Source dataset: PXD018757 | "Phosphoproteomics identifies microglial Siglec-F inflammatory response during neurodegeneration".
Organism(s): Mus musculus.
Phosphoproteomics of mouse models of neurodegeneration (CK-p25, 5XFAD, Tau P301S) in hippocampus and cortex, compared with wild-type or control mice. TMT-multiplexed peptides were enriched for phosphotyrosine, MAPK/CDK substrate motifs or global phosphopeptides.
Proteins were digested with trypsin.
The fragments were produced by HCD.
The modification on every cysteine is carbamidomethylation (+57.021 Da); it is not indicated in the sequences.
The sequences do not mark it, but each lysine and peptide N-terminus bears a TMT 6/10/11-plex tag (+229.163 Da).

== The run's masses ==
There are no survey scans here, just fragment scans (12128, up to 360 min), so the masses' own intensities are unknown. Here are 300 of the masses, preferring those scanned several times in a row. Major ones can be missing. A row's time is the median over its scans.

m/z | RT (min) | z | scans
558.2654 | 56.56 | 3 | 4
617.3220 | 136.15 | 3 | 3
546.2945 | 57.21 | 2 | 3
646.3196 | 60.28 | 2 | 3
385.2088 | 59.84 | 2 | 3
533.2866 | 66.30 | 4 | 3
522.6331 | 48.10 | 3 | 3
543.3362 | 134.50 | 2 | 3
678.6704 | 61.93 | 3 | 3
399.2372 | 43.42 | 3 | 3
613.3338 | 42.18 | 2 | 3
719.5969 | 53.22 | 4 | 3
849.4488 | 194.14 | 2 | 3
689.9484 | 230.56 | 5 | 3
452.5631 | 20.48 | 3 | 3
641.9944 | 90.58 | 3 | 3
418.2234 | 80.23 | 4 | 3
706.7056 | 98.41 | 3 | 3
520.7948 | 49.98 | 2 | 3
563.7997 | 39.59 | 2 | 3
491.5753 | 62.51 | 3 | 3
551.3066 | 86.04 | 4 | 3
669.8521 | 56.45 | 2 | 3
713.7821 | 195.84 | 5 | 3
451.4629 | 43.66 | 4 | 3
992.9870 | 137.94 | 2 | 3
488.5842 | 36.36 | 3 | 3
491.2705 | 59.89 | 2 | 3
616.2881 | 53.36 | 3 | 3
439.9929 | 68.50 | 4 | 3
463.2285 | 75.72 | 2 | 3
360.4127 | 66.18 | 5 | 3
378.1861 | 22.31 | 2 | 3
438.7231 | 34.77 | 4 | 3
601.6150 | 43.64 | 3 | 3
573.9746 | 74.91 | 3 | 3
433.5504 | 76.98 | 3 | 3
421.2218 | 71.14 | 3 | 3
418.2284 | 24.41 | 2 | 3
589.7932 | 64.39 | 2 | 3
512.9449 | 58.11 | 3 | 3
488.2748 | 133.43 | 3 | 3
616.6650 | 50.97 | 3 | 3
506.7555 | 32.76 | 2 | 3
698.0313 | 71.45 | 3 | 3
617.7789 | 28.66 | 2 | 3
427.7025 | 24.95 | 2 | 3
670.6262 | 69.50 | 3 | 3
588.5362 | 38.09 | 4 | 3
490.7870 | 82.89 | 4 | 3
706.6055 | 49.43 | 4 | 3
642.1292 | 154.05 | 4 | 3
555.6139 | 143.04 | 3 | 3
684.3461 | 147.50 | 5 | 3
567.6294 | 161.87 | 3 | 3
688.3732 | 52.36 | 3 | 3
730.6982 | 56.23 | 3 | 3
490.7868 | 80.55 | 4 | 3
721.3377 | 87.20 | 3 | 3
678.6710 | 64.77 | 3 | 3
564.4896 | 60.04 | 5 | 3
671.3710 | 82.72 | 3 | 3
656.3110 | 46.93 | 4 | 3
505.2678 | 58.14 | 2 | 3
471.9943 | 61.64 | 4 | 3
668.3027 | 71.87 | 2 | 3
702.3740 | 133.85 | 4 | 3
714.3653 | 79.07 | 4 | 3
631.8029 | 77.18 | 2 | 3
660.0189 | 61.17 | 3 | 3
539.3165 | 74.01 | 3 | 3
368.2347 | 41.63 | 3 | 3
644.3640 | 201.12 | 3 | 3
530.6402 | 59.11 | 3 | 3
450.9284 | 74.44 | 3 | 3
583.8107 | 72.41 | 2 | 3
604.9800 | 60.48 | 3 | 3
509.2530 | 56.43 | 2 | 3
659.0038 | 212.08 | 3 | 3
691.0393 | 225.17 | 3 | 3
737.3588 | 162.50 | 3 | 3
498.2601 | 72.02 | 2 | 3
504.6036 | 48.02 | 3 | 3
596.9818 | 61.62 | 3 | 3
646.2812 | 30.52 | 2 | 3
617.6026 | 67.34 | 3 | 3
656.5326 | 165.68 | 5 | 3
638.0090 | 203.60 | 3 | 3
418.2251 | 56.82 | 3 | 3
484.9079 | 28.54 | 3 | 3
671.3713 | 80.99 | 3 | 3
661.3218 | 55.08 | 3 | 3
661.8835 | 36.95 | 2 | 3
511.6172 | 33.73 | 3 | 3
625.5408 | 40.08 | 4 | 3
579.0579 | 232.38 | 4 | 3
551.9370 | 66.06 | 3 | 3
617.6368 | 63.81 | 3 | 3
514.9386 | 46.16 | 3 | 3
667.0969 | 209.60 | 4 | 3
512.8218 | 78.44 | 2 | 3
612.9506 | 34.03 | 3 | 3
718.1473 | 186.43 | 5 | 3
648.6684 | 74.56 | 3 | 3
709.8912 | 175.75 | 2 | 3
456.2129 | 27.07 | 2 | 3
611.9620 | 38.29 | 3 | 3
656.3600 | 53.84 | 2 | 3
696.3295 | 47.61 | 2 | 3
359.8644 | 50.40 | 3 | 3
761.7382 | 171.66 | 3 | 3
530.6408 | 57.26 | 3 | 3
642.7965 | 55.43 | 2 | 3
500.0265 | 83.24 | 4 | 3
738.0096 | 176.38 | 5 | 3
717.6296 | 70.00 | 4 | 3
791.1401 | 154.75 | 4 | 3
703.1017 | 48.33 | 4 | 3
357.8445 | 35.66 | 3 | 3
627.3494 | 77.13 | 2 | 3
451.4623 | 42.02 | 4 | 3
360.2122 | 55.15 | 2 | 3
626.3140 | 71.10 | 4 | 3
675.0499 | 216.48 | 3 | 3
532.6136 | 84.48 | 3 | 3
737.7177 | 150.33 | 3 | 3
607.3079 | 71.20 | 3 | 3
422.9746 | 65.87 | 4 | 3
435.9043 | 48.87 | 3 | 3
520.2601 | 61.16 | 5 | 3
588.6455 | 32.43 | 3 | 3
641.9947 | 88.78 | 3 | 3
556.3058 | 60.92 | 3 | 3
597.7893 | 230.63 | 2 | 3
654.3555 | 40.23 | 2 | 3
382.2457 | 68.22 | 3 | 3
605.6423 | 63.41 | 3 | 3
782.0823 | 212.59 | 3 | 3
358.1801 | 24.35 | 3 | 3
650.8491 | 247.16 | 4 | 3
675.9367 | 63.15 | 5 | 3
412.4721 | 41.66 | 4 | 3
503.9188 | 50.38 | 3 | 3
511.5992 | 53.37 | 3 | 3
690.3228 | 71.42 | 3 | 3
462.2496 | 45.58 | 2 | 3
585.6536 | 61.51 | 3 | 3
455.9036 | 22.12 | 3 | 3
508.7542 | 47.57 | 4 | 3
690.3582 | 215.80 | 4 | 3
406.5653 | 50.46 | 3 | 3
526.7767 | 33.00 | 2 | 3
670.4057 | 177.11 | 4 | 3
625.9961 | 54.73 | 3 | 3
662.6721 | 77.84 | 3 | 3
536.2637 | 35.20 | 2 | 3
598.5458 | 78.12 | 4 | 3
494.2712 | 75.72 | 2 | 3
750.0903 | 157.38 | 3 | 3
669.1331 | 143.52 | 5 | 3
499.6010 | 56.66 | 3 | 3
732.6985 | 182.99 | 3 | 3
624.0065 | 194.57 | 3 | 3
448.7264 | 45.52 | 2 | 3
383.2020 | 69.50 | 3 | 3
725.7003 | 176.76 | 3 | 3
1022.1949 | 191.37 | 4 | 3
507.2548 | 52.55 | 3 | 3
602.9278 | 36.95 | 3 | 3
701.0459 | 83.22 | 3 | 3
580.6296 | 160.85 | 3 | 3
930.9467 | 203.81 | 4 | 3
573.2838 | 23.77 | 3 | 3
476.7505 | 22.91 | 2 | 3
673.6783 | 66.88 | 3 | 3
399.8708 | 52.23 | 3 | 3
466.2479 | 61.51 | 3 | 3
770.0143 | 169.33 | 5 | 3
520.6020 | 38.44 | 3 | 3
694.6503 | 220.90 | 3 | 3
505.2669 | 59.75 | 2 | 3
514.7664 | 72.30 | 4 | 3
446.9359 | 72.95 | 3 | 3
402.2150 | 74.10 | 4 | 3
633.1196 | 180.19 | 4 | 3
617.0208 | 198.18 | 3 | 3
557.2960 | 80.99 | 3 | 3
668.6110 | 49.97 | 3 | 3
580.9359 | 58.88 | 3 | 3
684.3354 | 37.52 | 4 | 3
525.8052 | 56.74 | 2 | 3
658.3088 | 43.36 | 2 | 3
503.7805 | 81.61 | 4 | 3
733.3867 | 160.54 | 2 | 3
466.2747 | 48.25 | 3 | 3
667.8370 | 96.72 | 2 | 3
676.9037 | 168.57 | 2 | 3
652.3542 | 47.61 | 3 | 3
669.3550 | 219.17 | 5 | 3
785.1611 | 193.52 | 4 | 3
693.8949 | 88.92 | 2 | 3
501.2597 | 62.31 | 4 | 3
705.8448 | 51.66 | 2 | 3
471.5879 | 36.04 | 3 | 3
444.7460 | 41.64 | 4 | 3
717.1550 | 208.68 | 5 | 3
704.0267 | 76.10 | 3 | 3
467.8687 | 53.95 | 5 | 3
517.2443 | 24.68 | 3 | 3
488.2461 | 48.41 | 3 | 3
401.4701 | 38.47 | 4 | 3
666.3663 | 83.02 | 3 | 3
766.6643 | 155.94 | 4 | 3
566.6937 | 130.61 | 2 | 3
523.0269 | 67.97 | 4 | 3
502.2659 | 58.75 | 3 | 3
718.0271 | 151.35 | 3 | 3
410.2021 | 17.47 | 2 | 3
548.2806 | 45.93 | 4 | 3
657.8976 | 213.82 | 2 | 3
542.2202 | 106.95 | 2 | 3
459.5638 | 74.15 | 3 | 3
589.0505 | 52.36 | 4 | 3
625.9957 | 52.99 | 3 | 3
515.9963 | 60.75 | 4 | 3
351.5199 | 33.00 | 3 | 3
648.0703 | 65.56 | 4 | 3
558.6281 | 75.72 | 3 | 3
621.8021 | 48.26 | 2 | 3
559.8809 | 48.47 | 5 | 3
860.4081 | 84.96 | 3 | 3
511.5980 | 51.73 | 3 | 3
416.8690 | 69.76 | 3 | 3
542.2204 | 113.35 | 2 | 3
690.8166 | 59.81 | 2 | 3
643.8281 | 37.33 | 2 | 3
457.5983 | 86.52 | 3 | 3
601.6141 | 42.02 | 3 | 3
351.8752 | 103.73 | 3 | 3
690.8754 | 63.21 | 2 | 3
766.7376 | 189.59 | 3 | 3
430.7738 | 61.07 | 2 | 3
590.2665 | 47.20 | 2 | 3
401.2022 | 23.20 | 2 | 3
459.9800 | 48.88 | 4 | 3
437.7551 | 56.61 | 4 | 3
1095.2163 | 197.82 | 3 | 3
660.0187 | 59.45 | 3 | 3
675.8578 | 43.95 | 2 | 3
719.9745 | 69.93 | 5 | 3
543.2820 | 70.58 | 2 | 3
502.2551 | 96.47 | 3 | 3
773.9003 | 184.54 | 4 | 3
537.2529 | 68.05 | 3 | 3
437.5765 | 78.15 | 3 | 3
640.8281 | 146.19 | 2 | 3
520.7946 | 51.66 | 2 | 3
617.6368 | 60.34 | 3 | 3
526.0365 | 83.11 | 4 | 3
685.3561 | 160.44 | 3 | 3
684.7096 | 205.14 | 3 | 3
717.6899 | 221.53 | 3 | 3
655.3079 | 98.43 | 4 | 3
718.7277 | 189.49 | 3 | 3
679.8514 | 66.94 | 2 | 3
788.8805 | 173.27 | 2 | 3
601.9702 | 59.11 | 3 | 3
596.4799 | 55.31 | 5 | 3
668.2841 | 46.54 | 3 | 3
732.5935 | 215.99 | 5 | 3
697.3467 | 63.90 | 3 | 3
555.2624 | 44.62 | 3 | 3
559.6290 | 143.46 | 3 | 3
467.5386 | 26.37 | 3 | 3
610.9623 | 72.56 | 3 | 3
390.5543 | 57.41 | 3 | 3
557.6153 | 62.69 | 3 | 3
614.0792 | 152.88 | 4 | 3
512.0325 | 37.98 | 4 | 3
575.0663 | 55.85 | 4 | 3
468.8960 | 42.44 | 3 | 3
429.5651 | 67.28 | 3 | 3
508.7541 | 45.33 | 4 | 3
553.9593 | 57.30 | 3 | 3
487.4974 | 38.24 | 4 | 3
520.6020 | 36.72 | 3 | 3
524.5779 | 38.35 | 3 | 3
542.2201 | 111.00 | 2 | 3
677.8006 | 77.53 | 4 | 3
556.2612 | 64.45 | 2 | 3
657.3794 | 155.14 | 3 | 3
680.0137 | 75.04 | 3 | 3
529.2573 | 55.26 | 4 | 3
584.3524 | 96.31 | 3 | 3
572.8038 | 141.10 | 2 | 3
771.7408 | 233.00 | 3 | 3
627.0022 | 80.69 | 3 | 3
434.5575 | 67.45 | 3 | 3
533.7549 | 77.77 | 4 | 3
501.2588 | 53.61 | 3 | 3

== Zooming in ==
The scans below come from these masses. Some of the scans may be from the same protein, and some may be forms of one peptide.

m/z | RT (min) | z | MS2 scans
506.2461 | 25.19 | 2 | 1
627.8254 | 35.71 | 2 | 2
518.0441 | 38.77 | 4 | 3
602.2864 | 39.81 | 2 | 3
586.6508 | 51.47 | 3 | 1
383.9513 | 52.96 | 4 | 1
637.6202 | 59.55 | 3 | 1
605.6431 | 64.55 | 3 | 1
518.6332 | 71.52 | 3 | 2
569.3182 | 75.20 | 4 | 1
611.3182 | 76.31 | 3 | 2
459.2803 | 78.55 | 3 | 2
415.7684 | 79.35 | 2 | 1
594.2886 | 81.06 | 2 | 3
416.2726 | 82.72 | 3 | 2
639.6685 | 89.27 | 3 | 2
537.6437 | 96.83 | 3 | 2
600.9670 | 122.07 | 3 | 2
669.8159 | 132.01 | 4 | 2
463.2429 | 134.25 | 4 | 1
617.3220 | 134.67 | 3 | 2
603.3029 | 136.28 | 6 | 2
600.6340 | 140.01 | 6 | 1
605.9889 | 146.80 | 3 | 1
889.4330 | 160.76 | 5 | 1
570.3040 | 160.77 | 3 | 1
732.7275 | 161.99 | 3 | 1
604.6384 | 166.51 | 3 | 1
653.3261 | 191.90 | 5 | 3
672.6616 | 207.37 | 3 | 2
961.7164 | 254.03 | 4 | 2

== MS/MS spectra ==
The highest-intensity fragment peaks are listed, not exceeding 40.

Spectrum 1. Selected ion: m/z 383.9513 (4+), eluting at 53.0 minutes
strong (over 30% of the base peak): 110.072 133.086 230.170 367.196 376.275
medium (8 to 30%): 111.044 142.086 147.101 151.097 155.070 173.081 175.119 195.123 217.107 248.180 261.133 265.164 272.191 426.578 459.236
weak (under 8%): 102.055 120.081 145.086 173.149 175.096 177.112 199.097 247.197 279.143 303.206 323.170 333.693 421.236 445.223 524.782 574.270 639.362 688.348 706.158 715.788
Assignment: no peptide assigned

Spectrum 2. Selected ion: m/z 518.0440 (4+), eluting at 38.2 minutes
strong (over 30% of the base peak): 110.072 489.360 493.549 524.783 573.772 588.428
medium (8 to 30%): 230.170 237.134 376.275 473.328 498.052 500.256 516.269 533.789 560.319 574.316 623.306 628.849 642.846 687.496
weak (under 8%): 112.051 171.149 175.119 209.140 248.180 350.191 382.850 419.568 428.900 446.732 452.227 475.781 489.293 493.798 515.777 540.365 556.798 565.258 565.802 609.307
Assignment: RRHS[Phospho]GQDVHVVLK (high)
Protein: NSFL1 cofactor p47 (Nsfl1c, Q9CZ44)
Labelled peaks:
110.07  imm(H)
209.14  int VH-CO
230.17  intact tag
237.13  int VH
376.28  y1
382.85  b7 3+
452.23  b5 2+
489.36  y2
493.55  prec-H3PO4 4+
493.80  prec-H3PO4 4+ 13C
524.78  b7-H3PO4 2+
565.26  b7-NH3 2+
573.77  b7 2+
574.32  b8-H3PO4 2+
588.43  y3
623.31  b8 2+
642.85  b9-H3PO4 2+
687.50  y4

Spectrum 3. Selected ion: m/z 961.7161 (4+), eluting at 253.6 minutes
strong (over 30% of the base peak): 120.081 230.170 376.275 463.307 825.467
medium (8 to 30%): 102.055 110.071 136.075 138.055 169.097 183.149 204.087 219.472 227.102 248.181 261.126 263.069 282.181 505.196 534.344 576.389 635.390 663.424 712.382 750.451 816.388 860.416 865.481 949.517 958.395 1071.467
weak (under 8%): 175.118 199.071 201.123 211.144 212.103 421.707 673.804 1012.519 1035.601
Assignment: TTTS[Phospho]EELEDM[Oxidation]LESGNPAIFASGIIM[Oxidation]DSSISK (very low); else TT[Phospho]TSEELEDM[Oxidation]LESGNPAIFASGIIM[Oxidation]DSSISK (very low); else TTT[Phospho]SEELEDM[Oxidation]LESGNPAIFASGIIM[Oxidation]DSSISK (very low); else T[Phospho]TTSEELEDM[Oxidation]LESGNPAIFASGIIM[Oxidation]DSSISK (very low)
The site of the modification is ambiguous.
Protein: Syntaxin-1A (Stx1a, O35526)
Labelled peaks under the best match:
102.06  imm(E)
120.08  imm(F)
169.10  int PA
201.12  int SI
212.10  int NP
230.17  intact tag
261.13  int M[Oxidation]L
263.07  int DM[Oxidation]
282.18  int PAI
376.28  y1
463.31  y2
505.20  int LEDM[Oxidation]
576.39  y3
663.42  y4
750.45  y5
860.42  b6-H3PO4
865.48  y6
958.40  b6
1012.52  y7
1071.47  b7

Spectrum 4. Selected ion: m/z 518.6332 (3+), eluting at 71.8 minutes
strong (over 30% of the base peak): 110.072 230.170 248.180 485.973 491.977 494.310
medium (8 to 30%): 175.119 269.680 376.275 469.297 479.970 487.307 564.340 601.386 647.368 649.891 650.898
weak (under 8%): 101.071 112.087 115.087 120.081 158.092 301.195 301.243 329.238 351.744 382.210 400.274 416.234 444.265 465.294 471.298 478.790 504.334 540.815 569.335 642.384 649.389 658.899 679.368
Assignment: VAS[Phospho]PTSGLKR (fairly high)
Protein: Insulin receptor substrate 2 (Irs2, P81122)
Labelled peaks:
112.09  imm(R-NH3)
158.09  y1-NH3
175.12  y1
230.17  intact tag
301.24  a1
329.24  b1
351.74  y4 2+
400.27  b2
469.30  b3-H3PO4
485.97  prec-H3PO4 3+
494.31  y7 2+
564.34  y9-H3PO4 2+

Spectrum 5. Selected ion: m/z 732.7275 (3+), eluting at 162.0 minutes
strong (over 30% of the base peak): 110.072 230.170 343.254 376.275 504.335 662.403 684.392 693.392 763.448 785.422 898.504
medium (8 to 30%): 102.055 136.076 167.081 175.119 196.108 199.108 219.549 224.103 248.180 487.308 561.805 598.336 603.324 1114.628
Assignment: IPESELGS[Phospho]PTLTSAQK (fairly high); else IPESELGSPT[Phospho]LTSAQK (very low)
The site of the modification is ambiguous.
Protein: Tetratricopeptide repeat, ankyrin repeat and coiled-coil containing 2 (Tanc2, A0A140LJD2)
Labelled peaks under the best match:
102.06  imm(E)
199.11  int PT
230.17  intact tag
343.25  b1
376.28  y1
487.31  y2-NH3
504.34  y2
662.40  y4
763.45  y5
785.42  b5
898.50  b6

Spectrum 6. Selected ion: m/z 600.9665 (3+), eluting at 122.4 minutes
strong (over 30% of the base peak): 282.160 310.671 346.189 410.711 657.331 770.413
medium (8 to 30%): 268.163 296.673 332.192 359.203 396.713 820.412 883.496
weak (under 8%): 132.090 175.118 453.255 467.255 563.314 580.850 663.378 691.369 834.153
Assignment: none found

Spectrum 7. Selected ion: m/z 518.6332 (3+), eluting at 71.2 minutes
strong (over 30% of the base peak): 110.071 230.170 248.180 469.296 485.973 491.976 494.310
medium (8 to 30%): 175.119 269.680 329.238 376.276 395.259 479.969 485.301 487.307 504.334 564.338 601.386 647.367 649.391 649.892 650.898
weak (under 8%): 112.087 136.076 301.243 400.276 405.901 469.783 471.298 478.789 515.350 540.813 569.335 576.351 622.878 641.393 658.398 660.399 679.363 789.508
Same precursor as scan 4. The peaks in common include that scan's b1, b2, y1 and y7 2+.
Assignment: VAS[Phospho]PTSGLKR (fairly high); else VASPT[Phospho]SGLKR (very low)
The site of the modification is ambiguous.
Protein: Insulin receptor substrate 2 (Irs2, P81122)
Labelled peaks under the best match:
112.09  imm(R-NH3)
175.12  y1
230.17  intact tag
301.24  a1
329.24  b1
395.26  y5 2+
400.28  b2
469.30  b3-H3PO4
485.30  y7-H2O 2+
485.97  prec-H3PO4 3+
494.31  y7 2+
515.35  y2-NH3
564.34  y9-H3PO4 2+
641.39  b9-H3PO4 2+
789.51  y5

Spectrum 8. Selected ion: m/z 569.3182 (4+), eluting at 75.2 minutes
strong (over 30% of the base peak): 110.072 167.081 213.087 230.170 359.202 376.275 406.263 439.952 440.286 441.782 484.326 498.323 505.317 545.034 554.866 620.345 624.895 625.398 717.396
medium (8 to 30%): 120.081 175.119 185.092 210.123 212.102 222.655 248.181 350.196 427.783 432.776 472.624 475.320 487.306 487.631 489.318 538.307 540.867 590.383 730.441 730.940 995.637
Assignment: KHSAILAS[Phospho]PNPDEK (high)
Protein: Syntaxin-1A (Stx1a, O35526)
Labelled peaks:
110.07  imm(H)
185.09  int PD-CO
212.10  int PN
213.09  int PD
230.17  intact tag
350.20  y4-H2O 2+
359.20  y4 2+
376.28  y1
406.26  b3 2+
432.78  b4-H2O 2+
441.78  b4 2+
487.31  y2-H2O
489.32  b5-H2O 2+
498.32  b5 2+
505.32  y2
554.87  b6 2+
590.38  b7 2+
620.35  y3
624.90  b8-H3PO4 2+
625.40  b8-H3PO4 2+ 13C
717.40  y4
730.44  b10-H3PO4 2+
730.94  b10-H3PO4 2+ 13C
995.64  b5

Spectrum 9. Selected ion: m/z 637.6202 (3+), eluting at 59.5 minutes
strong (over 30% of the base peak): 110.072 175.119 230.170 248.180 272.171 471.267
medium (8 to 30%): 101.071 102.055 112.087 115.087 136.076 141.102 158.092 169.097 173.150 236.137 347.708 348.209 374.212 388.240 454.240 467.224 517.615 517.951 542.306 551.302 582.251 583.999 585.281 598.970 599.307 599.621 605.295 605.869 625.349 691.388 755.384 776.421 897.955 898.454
Assignment: SAPAS[Phospho]PTHPGLM[Oxidation]S[Phospho]PR (medium); else SAPASPT[Phospho]HPGLM[Oxidation]S[Phospho]PR (very low); else SAPAS[Phospho]PT[Phospho]HPGLM[Oxidation]SPR (very low)
The site of the modification is ambiguous.
Protein: Forkhead box protein K1 (Foxk1, P42128)
Labelled peaks under the best match:
110.07  imm(H)
112.09  imm(R-NH3)
158.09  y1-NH3
175.12  y1
230.17  intact tag
272.17  y2
388.24  b2
625.35  b5-H3PO4
755.38  y7-H3PO4

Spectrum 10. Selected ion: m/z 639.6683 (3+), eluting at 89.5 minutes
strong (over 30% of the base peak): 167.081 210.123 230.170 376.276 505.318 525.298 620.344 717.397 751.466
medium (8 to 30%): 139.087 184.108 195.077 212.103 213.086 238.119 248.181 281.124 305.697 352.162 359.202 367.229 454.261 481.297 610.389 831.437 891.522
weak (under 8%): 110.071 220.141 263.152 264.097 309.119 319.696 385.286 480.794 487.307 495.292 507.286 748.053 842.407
Against scan 8, the neutral mass is about 357.26 Da lighter. The peaks in common include that scan's y1, y2, y3, y4 and y4 2+. Shifted by that mass, divided by the ion's charge: scan 8's b4 2+ to 263.15 (b3 2+ here), b5 2+ to 319.70 (b4 2+ here).
Assignment: HSAILAS[Phospho]PNPDEK (high)
Protein: Syntaxin-1A (Stx1a, O35526)
Labelled peaks:
110.07  imm(H)
184.11  int PN-CO
212.10  int PN
213.09  int PD
230.17  intact tag
263.15  b3 2+
319.70  b4 2+
359.20  y4 2+
367.23  b1
376.28  y1
454.26  b2
487.31  y2-H2O
505.32  y2
507.29  b3-H2O
525.30  b3
620.34  y3
717.40  y4
751.47  b5
831.44  y5
891.52  b7-H3PO4

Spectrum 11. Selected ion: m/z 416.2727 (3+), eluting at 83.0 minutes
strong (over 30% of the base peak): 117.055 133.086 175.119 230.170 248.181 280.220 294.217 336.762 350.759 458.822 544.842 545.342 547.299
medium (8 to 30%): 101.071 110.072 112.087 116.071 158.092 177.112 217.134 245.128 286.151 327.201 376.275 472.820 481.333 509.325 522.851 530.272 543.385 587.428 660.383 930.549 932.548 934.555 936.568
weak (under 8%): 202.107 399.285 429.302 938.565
Assignment: KIAAMVR (fairly high)
Protein: Dynein axonemal heavy chain 11 (Dnah11, E9Q7N9)
Labelled peaks:
112.09  imm(R-NH3)
158.09  y1-NH3
175.12  y1
230.17  intact tag
294.22  b1 2+
350.76  b2 2+
530.27  y5-NH3
547.30  y5
587.43  b1
660.38  y6

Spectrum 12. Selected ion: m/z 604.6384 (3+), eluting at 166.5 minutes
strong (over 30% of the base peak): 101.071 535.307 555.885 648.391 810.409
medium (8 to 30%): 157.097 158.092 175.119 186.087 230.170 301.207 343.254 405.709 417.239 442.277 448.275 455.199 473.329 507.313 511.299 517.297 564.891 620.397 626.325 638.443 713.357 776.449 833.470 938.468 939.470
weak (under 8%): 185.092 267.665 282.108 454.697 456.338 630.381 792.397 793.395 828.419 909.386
Assignment: AFSIQGAPSDS[Phospho]GPLR (fairly high)
Protein: Amphiphysin (Amph, Q7TQF7)
Labelled peaks:
101.07  imm(Q)
157.10  int PS-CO
158.09  y1-NH3
175.12  y1
185.09  int PS
186.09  int QG
230.17  intact tag
301.21  b1
405.71  y8-H3PO4 2+
442.28  y4
448.28  b2
454.70  y8 2+
507.31  a3
511.30  y5-H3PO4
517.30  b3-H2O
535.31  b3
620.40  a4
626.33  y6-H3PO4
630.38  b4-H2O
648.39  b4
713.36  y7-H3PO4
776.45  b5
810.41  y8-H3PO4
833.47  b6
938.47  y10-H3PO4
939.47  y10-H3PO4 13C

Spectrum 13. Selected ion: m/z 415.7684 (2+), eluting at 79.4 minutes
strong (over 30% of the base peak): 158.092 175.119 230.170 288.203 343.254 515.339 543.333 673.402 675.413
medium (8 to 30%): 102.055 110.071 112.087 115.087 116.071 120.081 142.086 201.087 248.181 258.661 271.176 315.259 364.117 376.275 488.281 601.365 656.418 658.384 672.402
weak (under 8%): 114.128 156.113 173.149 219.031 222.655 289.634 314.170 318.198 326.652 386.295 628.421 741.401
Assignment: no reliable match

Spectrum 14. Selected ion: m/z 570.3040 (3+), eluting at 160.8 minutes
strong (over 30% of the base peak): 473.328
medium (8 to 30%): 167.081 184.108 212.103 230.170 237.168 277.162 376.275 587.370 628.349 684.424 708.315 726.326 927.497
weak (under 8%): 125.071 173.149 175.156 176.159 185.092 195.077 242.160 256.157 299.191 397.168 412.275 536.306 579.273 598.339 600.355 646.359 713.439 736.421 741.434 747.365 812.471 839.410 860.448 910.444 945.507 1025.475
Assignment: S[Phospho]LSELADPNPK (high)
Protein: PH and SEC7 domain-containing protein 1 (Psd, Q5DTT2)
Labelled peaks:
184.11  int PN-CO
212.10  int PN
230.17  intact tag
237.17  y2 2+
376.28  y1
397.17  b1
412.28  b2-H3PO4
473.33  y2
579.27  b3-H2O
587.37  y3
628.35  b4-H3PO4
684.42  y4
708.32  b4-H2O
726.33  b4
741.43  b5-H3PO4
812.47  b6-H3PO4
839.41  b5
910.44  b6
927.50  b7-H3PO4
1025.48  b7

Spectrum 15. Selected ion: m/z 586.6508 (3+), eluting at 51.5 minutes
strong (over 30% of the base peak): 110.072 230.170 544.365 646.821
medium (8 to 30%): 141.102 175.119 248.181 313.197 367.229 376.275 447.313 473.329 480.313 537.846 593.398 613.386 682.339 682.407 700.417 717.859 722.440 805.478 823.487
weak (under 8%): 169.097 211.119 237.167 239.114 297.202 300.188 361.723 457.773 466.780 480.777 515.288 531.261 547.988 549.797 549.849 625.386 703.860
Assignment: HLLETHSS[Phospho]PAK (low); else HLLETHS[Phospho]SPAK (low)
The site of the modification is ambiguous.
Protein: Aftiphilin (Aftph, Q80WT5)
Labelled peaks under the best match:
110.07  imm(H)
141.10  int PA-CO
169.10  int PA
211.12  int TH-CO
230.17  intact tag
239.11  int TH
297.20  b3 2+
361.72  b4 2+
367.23  b1
376.28  y1
447.31  y2
480.31  b2
480.78  b6 2+
515.29  b7-H2O 2+
544.37  y3
593.40  b3
613.39  y4-H3PO4
700.42  y5-H3PO4
722.44  b4
805.48  b5-H2O
823.49  b5

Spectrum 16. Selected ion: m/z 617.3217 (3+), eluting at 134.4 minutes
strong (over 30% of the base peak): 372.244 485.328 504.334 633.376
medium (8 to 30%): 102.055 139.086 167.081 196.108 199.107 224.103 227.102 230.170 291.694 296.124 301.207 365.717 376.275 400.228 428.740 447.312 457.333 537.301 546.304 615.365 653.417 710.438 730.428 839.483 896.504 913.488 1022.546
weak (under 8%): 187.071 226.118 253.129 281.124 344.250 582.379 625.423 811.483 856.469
Assignment: AALPAGEGGS[Phospho]PEGAK (high)
Protein: Amphiphysin (Amph, Q7TQF7)
Labelled peaks:
102.06  imm(E)
187.07  int GE
199.11  int PE-CO
226.12  int PAG
227.10  int PE
230.17  intact tag
301.21  b1
344.25  a2
365.72  y5 2+
372.24  b2
376.28  y1
400.23  y6-H3PO4 2+
428.74  y7-H3PO4 2+
447.31  y2
457.33  a3
485.33  b3
504.33  y3
582.38  b4
615.37  y4-H2O
625.42  a5
633.38  y4
653.42  b5
710.44  b6
730.43  y5
811.48  a7
839.48  b7
856.47  y7-H3PO4
896.50  b8
913.49  y8-H3PO4
1022.55  b10-H3PO4

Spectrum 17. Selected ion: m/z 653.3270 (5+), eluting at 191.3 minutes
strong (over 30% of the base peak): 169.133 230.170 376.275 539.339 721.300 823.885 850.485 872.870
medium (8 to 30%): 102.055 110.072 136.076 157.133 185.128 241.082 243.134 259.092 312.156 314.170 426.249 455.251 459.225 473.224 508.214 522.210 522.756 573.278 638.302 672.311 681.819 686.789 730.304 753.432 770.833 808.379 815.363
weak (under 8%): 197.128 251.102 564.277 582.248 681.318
Assignment: EHS[Phospho]NEHVTESVADLLALEEPVDYK (high)
Protein: Sodium-dependent neutral amino acid transporter SLC6A17 (Slc6a17, Q8BJI1)
Labelled peaks:
102.06  imm(E)
110.07  imm(H)
136.08  imm(Y)
157.13  int LA-CO
169.13  int PV-CO
185.13  int LA
197.13  int PV
230.17  intact tag
241.08  int EE-H2O
243.13  int LE
259.09  int EE
312.16  int PVD
314.17  int ALE
376.28  y1
473.22  b6-H3PO4 2+
522.21  b6 2+
522.76  b7-H3PO4 2+
539.34  y2
573.28  b8-H3PO4 2+
582.25  b13 3+
681.32  b16 3+
686.79  b9 2+
721.30  b10-H2O 2+
730.30  b10 2+
753.43  y4
770.83  b11-H2O 2+
808.38  b5-H3PO4
815.36  b12 2+
823.89  b13-H3PO4 2+
850.49  y5
872.87  b13 2+

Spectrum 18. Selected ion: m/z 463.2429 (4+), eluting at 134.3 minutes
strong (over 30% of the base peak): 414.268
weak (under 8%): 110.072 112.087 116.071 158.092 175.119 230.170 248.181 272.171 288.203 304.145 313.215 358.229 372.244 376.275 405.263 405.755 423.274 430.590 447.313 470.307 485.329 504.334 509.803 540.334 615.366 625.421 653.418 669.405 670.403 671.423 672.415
Same neutral mass as scan 16, in a different charge state and at about the same time. Recurring here: that scan's b2, b3, b5, y1, y2 and y3.
Assignment: AALPAGEGGS[Phospho]PEGAK (fairly high)
Protein: Amphiphysin (Amph, Q7TQF7)
Labelled peaks:
230.17  intact tag
372.24  b2
376.28  y1
447.31  y2
485.33  b3
504.33  y3
615.37  y4-H2O
625.42  a5
653.42  b5

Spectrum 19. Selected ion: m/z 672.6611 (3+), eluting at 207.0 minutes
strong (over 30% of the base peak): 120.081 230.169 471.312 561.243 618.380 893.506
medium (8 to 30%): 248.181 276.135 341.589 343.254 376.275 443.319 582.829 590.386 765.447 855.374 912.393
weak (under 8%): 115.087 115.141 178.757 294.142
Assignment: LQFFQIGPQS[Phospho]PCER (high)
Protein: Ankyrin 3, epithelial (Ank3, A0A087WRP9)
Labelled peaks:
120.08  imm(F)
230.17  intact tag
276.14  int QF
343.25  b1
443.32  a2
471.31  b2
561.24  y4
590.39  a3
618.38  b3
765.45  b4
855.37  y7-H3PO4
893.51  b5
912.39  y8-H3PO4

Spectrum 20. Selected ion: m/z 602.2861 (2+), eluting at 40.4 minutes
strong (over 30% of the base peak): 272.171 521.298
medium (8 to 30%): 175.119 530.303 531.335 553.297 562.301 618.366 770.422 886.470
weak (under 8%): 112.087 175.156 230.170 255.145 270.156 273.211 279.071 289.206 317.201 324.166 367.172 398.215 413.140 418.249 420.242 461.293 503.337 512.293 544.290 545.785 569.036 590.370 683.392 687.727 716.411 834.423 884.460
Assignment: STLSM[Oxidation]S[Phospho]PR (high)
Protein: Protein phosphatase 1 regulatory subunit 1A (Ppp1r1a, Q9ERT9)
Labelled peaks:
112.09  imm(R-NH3)
175.12  y1
230.17  intact tag
255.15  y2-NH3
272.17  y2
289.21  a1
317.20  b1
418.25  b2
503.34  a3
531.34  b3
553.30  prec-H3PO4 2+
590.37  a4
618.37  b4
834.42  b6-H3PO4

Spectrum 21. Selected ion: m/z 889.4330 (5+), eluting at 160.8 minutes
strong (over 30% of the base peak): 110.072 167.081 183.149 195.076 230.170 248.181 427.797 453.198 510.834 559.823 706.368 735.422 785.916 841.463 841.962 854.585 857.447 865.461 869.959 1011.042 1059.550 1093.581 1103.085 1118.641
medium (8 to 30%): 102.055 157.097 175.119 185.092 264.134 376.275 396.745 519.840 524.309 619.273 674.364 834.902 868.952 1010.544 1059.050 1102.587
Assignment: IAKT[Phospho]PS[Phospho]PPEEPSPLPS[Phospho]PTAS[Phospho]PNHTLAPASPAPVRPR (very low); else IAKT[Phospho]PS[Phospho]PPEEPS[Phospho]PLPSPTAS[Phospho]PNHTLAPASPAPVRPR (very low); else IAKT[Phospho]PS[Phospho]PPEEPS[Phospho]PLPS[Phospho]PTASPNHTLAPASPAPVRPR (very low); else IAKT[Phospho]PS[Phospho]PPEEPSPLPS[Phospho]PTASPNHTLAPAS[Phospho]PAPVRPR (very low)
The site of the modification is ambiguous.
Protein: Amphiphysin (Amph, Q7TQF7), if the peptide is right
Labelled peaks under the best match:
102.06  imm(E)
110.07  imm(H)
175.12  y1
230.17  intact tag
396.75  y7 2+
427.80  b4-H3PO4 2+
453.20  int PPEE
524.31  y10 2+
559.82  y11 2+
706.37  y20 3+
735.42  y14 2+
785.92  b10-H3PO4 2+
834.90  b10 2+
854.59  b4-H3PO4
1059.05  y20 2+
1059.55  y20 2+ 13C
1118.64  y11

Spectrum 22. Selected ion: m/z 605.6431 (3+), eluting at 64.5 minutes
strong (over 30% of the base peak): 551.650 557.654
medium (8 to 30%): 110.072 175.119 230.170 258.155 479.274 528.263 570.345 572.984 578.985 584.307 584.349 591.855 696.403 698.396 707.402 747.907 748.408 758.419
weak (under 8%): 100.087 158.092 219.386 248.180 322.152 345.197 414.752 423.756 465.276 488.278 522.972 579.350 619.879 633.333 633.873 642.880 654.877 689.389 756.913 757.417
Assignment: DGS[Phospho]KEPIVEM[Oxidation]R (high)
Protein: Neural cell adhesion molecule 2 (Ncam2, O35136)
Labelled peaks:
158.09  y1-NH3
175.12  y1
230.17  intact tag
258.16  y2-CH4SO
322.15  y2
345.20  b1
414.75  b4-H3PO4 2+
479.27  b5-H3PO4 2+
528.26  b5 2+
572.98  prec-H3PO4 3+
584.31  prec-CH4SO 3+
584.35  b7-H3PO4 2+
633.33  b7 2+
633.87  b8-H3PO4 2+
696.40  y6-CH4SO
698.40  b9-H3PO4 2+

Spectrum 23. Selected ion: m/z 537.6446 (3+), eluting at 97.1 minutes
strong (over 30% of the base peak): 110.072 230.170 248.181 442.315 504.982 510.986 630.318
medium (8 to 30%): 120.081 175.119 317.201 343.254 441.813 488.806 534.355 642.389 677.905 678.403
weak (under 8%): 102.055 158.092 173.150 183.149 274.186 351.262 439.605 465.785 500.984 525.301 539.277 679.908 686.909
Assignment: no peptide assigned

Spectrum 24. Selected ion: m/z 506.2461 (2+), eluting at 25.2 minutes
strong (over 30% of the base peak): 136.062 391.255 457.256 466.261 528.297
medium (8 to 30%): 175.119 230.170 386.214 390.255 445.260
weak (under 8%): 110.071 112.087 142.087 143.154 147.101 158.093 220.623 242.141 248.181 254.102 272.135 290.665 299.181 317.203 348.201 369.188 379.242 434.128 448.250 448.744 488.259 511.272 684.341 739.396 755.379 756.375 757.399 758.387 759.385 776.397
Assignment: SS[Phospho]ANAPR (very low)
Protein: Serine/arginine repetitive matrix protein 3 (Srrm3, Q80WV7), if the peptide is right
Labelled peaks:
112.09  imm(R-NH3)
158.09  y1-NH3
175.12  y1
230.17  intact tag
317.20  b1
457.26  y4
511.27  y5-NH3
528.30  y5
739.40  b6-H3PO4

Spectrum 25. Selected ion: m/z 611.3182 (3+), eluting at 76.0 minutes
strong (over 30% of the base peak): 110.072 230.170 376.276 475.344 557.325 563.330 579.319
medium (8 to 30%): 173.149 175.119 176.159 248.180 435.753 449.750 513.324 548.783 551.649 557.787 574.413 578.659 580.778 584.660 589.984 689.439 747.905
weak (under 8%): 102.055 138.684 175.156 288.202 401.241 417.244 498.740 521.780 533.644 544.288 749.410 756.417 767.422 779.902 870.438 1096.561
Assignment: SRES[Phospho]LNM[Oxidation]DVVK (medium); else S[Phospho]RESLNM[Oxidation]DVVK (very low)
The site of the modification is ambiguous.
Protein: Kinesin light chain 1 (Klc1, O88447)
Labelled peaks under the best match:
102.06  imm(E)
230.17  intact tag
376.28  y1
449.75  b6-H3PO4 2+
475.34  y2
498.74  b6 2+
574.41  y3
578.66  prec-H3PO4 3+
580.78  b8-H3PO4 2+
589.98  prec-CH4SO 3+
689.44  y4

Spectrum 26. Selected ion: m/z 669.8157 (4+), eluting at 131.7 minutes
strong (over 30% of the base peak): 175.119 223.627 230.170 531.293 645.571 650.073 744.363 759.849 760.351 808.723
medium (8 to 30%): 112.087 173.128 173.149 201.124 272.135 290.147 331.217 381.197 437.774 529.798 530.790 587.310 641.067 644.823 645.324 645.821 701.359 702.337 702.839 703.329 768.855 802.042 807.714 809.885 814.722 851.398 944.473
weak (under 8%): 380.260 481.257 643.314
Assignment: TAKDS[Phospho]DDDDDVTVTVDRDR (high)
Protein: Syntaxin-1A (Stx1a, O35526)
Labelled peaks:
112.09  imm(R-NH3)
173.13  int VT-CO
175.12  y1
201.12  int VT
223.63  y3 2+
230.17  intact tag
272.14  y2-H2O
290.15  y2
331.22  b1
380.26  b3 2+
381.20  y6 2+
437.77  b4 2+
481.26  y8 2+
529.80  b6-H3PO4 2+
530.79  y9 2+
531.29  y9 2+ 13C
587.31  b7-H3PO4 2+
643.31  y5-NH3
644.82  b8-H3PO4 2+
645.32  prec-H3PO4 4+
645.82  y11 2+
702.34  b9-H3PO4 2+
702.84  b9-H3PO4 2+ 13C
703.33  y12 2+
744.36  y6-NH3
759.85  b10-H3PO4 2+
760.35  b10-H3PO4 2+ 13C
944.47  y8-NH3

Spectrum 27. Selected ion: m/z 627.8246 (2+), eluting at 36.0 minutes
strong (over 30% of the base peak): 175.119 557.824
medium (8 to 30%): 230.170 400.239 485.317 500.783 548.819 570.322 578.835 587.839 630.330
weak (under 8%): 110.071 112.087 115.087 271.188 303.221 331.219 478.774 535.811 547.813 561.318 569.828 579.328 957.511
Assignment: TSPDT[Phospho]LRR (fairly high)
Protein: Serine/arginine-rich splicing factor 2 (Srsf2, Q62093)
Labelled peaks:
112.09  imm(R-NH3)
175.12  y1
230.17  intact tag
303.22  a1
331.22  b1
400.24  b2-H2O
578.84  prec-H3PO4 2+
630.33  b4

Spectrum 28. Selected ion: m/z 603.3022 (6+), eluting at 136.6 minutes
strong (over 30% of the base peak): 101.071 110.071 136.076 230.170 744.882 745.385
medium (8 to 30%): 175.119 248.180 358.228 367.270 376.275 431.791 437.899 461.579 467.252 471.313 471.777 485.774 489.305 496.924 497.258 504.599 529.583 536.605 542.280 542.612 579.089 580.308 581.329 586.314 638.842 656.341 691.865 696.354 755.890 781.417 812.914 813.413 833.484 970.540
Assignment: AGIPQHHPPM[Oxidation]AQNLQYPDDS[Phospho]DDEKK (fairly high)
Protein: Nectin-1 (Nectin1, Q9JKF6)
Labelled peaks:
101.07  imm(Q)
110.07  imm(H)
136.08  imm(Y)
230.17  intact tag
358.23  b2
367.27  y2 2+
376.28  y1
431.79  y3 2+
437.90  b10 3+
461.58  b11 3+
471.31  b3
485.77  b7 2+
489.31  y4 2+
529.58  y9 3+
542.28  b13 3+
542.61  b13 3+ 13C
581.33  y6-H3PO4 2+
638.84  y7-H3PO4 2+
656.34  b10 2+
691.87  b11 2+
696.35  y8-H3PO4 2+
744.88  y9-H3PO4 2+
745.39  y9-H3PO4 2+ 13C
755.89  b12 2+
812.91  b13 2+
813.41  b13 2+ 13C
833.48  b6
970.54  b7

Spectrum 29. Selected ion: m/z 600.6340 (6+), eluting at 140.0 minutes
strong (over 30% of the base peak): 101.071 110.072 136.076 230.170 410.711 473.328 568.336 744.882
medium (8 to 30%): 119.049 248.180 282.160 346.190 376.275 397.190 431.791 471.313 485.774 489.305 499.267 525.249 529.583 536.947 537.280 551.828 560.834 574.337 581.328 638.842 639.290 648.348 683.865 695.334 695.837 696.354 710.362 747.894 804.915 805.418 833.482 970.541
Against scan 28, the neutral mass is about 16.01 Da lighter. Shared peaks include that scan's b3, b6, b7, b7 2+, y1, y3 2+, y4 2+ and y9 3+. Moved by the same mass, divided by the ion's charge: scan 28's b10 2+ to 648.35, b11 2+ to 683.87, b12 2+ to 747.89, b13 2+ to 804.92, b13 3+ to 536.95.
Assignment: AGIPQHHPPMAQNLQYPDDS[Phospho]DDEKK (high)
Protein: Nectin-1 (Nectin1, Q9JKF6)
Labelled peaks:
101.07  imm(Q)
110.07  imm(H)
136.08  imm(Y)
230.17  intact tag
376.28  y1
397.19  int PPMA
431.79  y3 2+
471.31  b3
485.77  b7 2+
489.31  y4 2+
525.25  int PPMAQ
529.58  y9 3+
536.95  b13 3+
537.28  b13 3+ 13C
581.33  y6-H3PO4 2+
638.84  y7-H3PO4 2+
639.29  int PPMAQN
648.35  b10 2+
683.87  b11 2+
696.35  y8-H3PO4 2+
744.88  y9-H3PO4 2+
747.89  b12 2+
804.92  b13 2+
805.42  b13 2+ 13C
833.48  b6
970.54  b7

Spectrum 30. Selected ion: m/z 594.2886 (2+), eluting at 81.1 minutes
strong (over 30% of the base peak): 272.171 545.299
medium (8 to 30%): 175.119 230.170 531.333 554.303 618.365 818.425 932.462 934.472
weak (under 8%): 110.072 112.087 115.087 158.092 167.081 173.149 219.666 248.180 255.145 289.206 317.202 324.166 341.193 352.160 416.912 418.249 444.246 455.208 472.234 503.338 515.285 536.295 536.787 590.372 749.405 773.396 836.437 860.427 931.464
Against scan 20, this peptide measures about 16.00 Da lighter. Shared peaks include that scan's b1, b2, b3, b4, y1 and y2.
Assignment: STLSMS[Phospho]PR (high)
Protein: Protein phosphatase 1 regulatory subunit 1A (Ppp1r1a, Q9ERT9)
Labelled peaks:
112.09  imm(R-NH3)
158.09  y1-NH3
175.12  y1
230.17  intact tag
255.15  y2-NH3
272.17  y2
289.21  a1
317.20  b1
341.19  y3-H3PO4
418.25  b2
472.23  y4-H3PO4
503.34  a3
531.33  b3
545.30  prec-H3PO4 2+
590.37  a4
618.37  b4
749.41  b5
773.40  y7-H3PO4
818.43  b6-H3PO4

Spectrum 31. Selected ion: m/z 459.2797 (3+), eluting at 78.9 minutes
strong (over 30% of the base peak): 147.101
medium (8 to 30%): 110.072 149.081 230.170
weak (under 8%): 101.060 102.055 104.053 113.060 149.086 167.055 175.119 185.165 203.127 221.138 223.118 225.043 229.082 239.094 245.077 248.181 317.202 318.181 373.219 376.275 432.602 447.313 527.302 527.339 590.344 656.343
Assignment: no confident match

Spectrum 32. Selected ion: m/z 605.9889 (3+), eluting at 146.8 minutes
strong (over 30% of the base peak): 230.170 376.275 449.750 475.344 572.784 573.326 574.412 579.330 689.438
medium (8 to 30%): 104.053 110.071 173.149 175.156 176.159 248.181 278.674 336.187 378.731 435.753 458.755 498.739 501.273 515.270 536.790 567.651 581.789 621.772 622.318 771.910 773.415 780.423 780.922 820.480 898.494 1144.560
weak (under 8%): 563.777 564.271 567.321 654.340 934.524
Assignment: SRES[Phospho]LNMDVVK (low); else S[Phospho]RESLNMDVVK (low)
The site of the modification is ambiguous.
Protein: Kinesin light chain 1 (Klc1, O88447)
Labelled peaks under the best match:
104.05  imm(M)
230.17  intact tag
336.19  b4-H3PO4 2+
376.28  y1
449.75  b6-H3PO4 2+
458.76  y6-H2O 2+
475.34  y2
498.74  b6 2+
515.27  b7-H3PO4 2+
572.78  b8-H3PO4 2+
573.33  prec-H3PO4 3+
574.41  y3
621.77  b8 2+
622.32  b9-H3PO4 2+
689.44  y4
820.48  y5
898.49  b6-H3PO4
934.52  y6
1144.56  b8-H3PO4

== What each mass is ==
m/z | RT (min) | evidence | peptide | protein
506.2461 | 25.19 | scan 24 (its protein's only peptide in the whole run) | SS[Phospho]ANAPR (only a guess) | Srrm3, if the peptide is right (rests on one peptide)
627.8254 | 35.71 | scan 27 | TSPDT[Phospho]LRR | Srsf2
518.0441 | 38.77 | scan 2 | RRHS[Phospho]GQDVHVVLK | Nsfl1c
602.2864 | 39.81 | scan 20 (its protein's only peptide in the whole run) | STLSM[Oxidation]S[Phospho]PR | Ppp1r1a (rests on one peptide)
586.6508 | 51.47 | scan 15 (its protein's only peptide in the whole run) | HLLETHSS[Phospho]PAK (site uncertain) | Aftph (rests on one peptide)
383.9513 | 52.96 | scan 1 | unlabelled | -
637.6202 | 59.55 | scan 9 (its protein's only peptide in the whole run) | SAPAS[Phospho]PTHPGLM[Oxidation]S[Phospho]PR (site uncertain) | Foxk1 (rests on one peptide)
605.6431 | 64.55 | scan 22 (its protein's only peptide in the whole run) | DGS[Phospho]KEPIVEM[Oxidation]R | Ncam2 (rests on one peptide)
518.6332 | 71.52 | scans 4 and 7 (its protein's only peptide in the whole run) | VAS[Phospho]PTSGLKR | Irs2 (rests on one peptide)
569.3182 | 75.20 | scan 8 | KHSAILAS[Phospho]PNPDEK | Stx1a
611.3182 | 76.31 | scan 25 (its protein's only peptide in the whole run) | SRES[Phospho]LNM[Oxidation]DVVK (site uncertain) | Klc1 (rests on one peptide)
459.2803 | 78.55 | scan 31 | unlabelled | -
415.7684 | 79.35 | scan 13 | unlabelled | -
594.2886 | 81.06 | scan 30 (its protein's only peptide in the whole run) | STLSMS[Phospho]PR | Ppp1r1a (rests on one peptide)
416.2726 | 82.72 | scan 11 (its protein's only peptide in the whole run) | KIAAMVR | Dnah11 (rests on one peptide)
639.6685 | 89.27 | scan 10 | HSAILAS[Phospho]PNPDEK | Stx1a
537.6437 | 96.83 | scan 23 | unlabelled | -
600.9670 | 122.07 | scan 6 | unlabelled | -
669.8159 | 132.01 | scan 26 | TAKDS[Phospho]DDDDDVTVTVDRDR | Stx1a
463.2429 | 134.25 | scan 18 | AALPAGEGGS[Phospho]PEGAK | Amph
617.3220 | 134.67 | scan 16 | AALPAGEGGS[Phospho]PEGAK | Amph
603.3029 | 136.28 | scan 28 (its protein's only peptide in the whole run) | AGIPQHHPPM[Oxidation]AQNLQYPDDS[Phospho]DDEKK | Nectin1 (rests on one peptide)
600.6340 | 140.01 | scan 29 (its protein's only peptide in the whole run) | AGIPQHHPPMAQNLQYPDDS[Phospho]DDEKK | Nectin1 (rests on one peptide)
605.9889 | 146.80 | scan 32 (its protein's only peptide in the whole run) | SRES[Phospho]LNMDVVK (site uncertain) | Klc1 (rests on one peptide)
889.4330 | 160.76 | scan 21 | IAKT[Phospho]PS[Phospho]PPEEPSPLPS[Phospho]PTAS[Phospho]PNHTLAPASPAPVRPR (only a guess) | Amph, if the peptide is right
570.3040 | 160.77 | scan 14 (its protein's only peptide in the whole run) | S[Phospho]LSELADPNPK | Psd (rests on one peptide)
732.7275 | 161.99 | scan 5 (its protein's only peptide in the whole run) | IPESELGS[Phospho]PTLTSAQK (site uncertain) | Tanc2 (rests on one peptide)
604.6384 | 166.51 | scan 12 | AFSIQGAPSDS[Phospho]GPLR | Amph
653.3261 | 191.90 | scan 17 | EHS[Phospho]NEHVTESVADLLALEEPVDYK | Slc6a17
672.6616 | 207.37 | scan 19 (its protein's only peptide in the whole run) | LQFFQIGPQS[Phospho]PCER | Ank3 (rests on one peptide)
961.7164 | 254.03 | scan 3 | TTTS[Phospho]EELEDM[Oxidation]LESGNPAIFASGIIM[Oxidation]DSSISK (site uncertain) | Stx1a

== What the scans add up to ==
- Scans 3, 8, 10 and 26: 4 peptides of Syntaxin-1A (Stx1a, O35526). These scans cover residues 10-28, 57-70 and 159-189 of its 288 residues.
- Scans 12, 16 and 18: 2 peptides of Amphiphysin (Amph, Q7TQF7). These scans cover residues 242-256 and 491-505 of its 686 residues. Scan 21 may belong here too.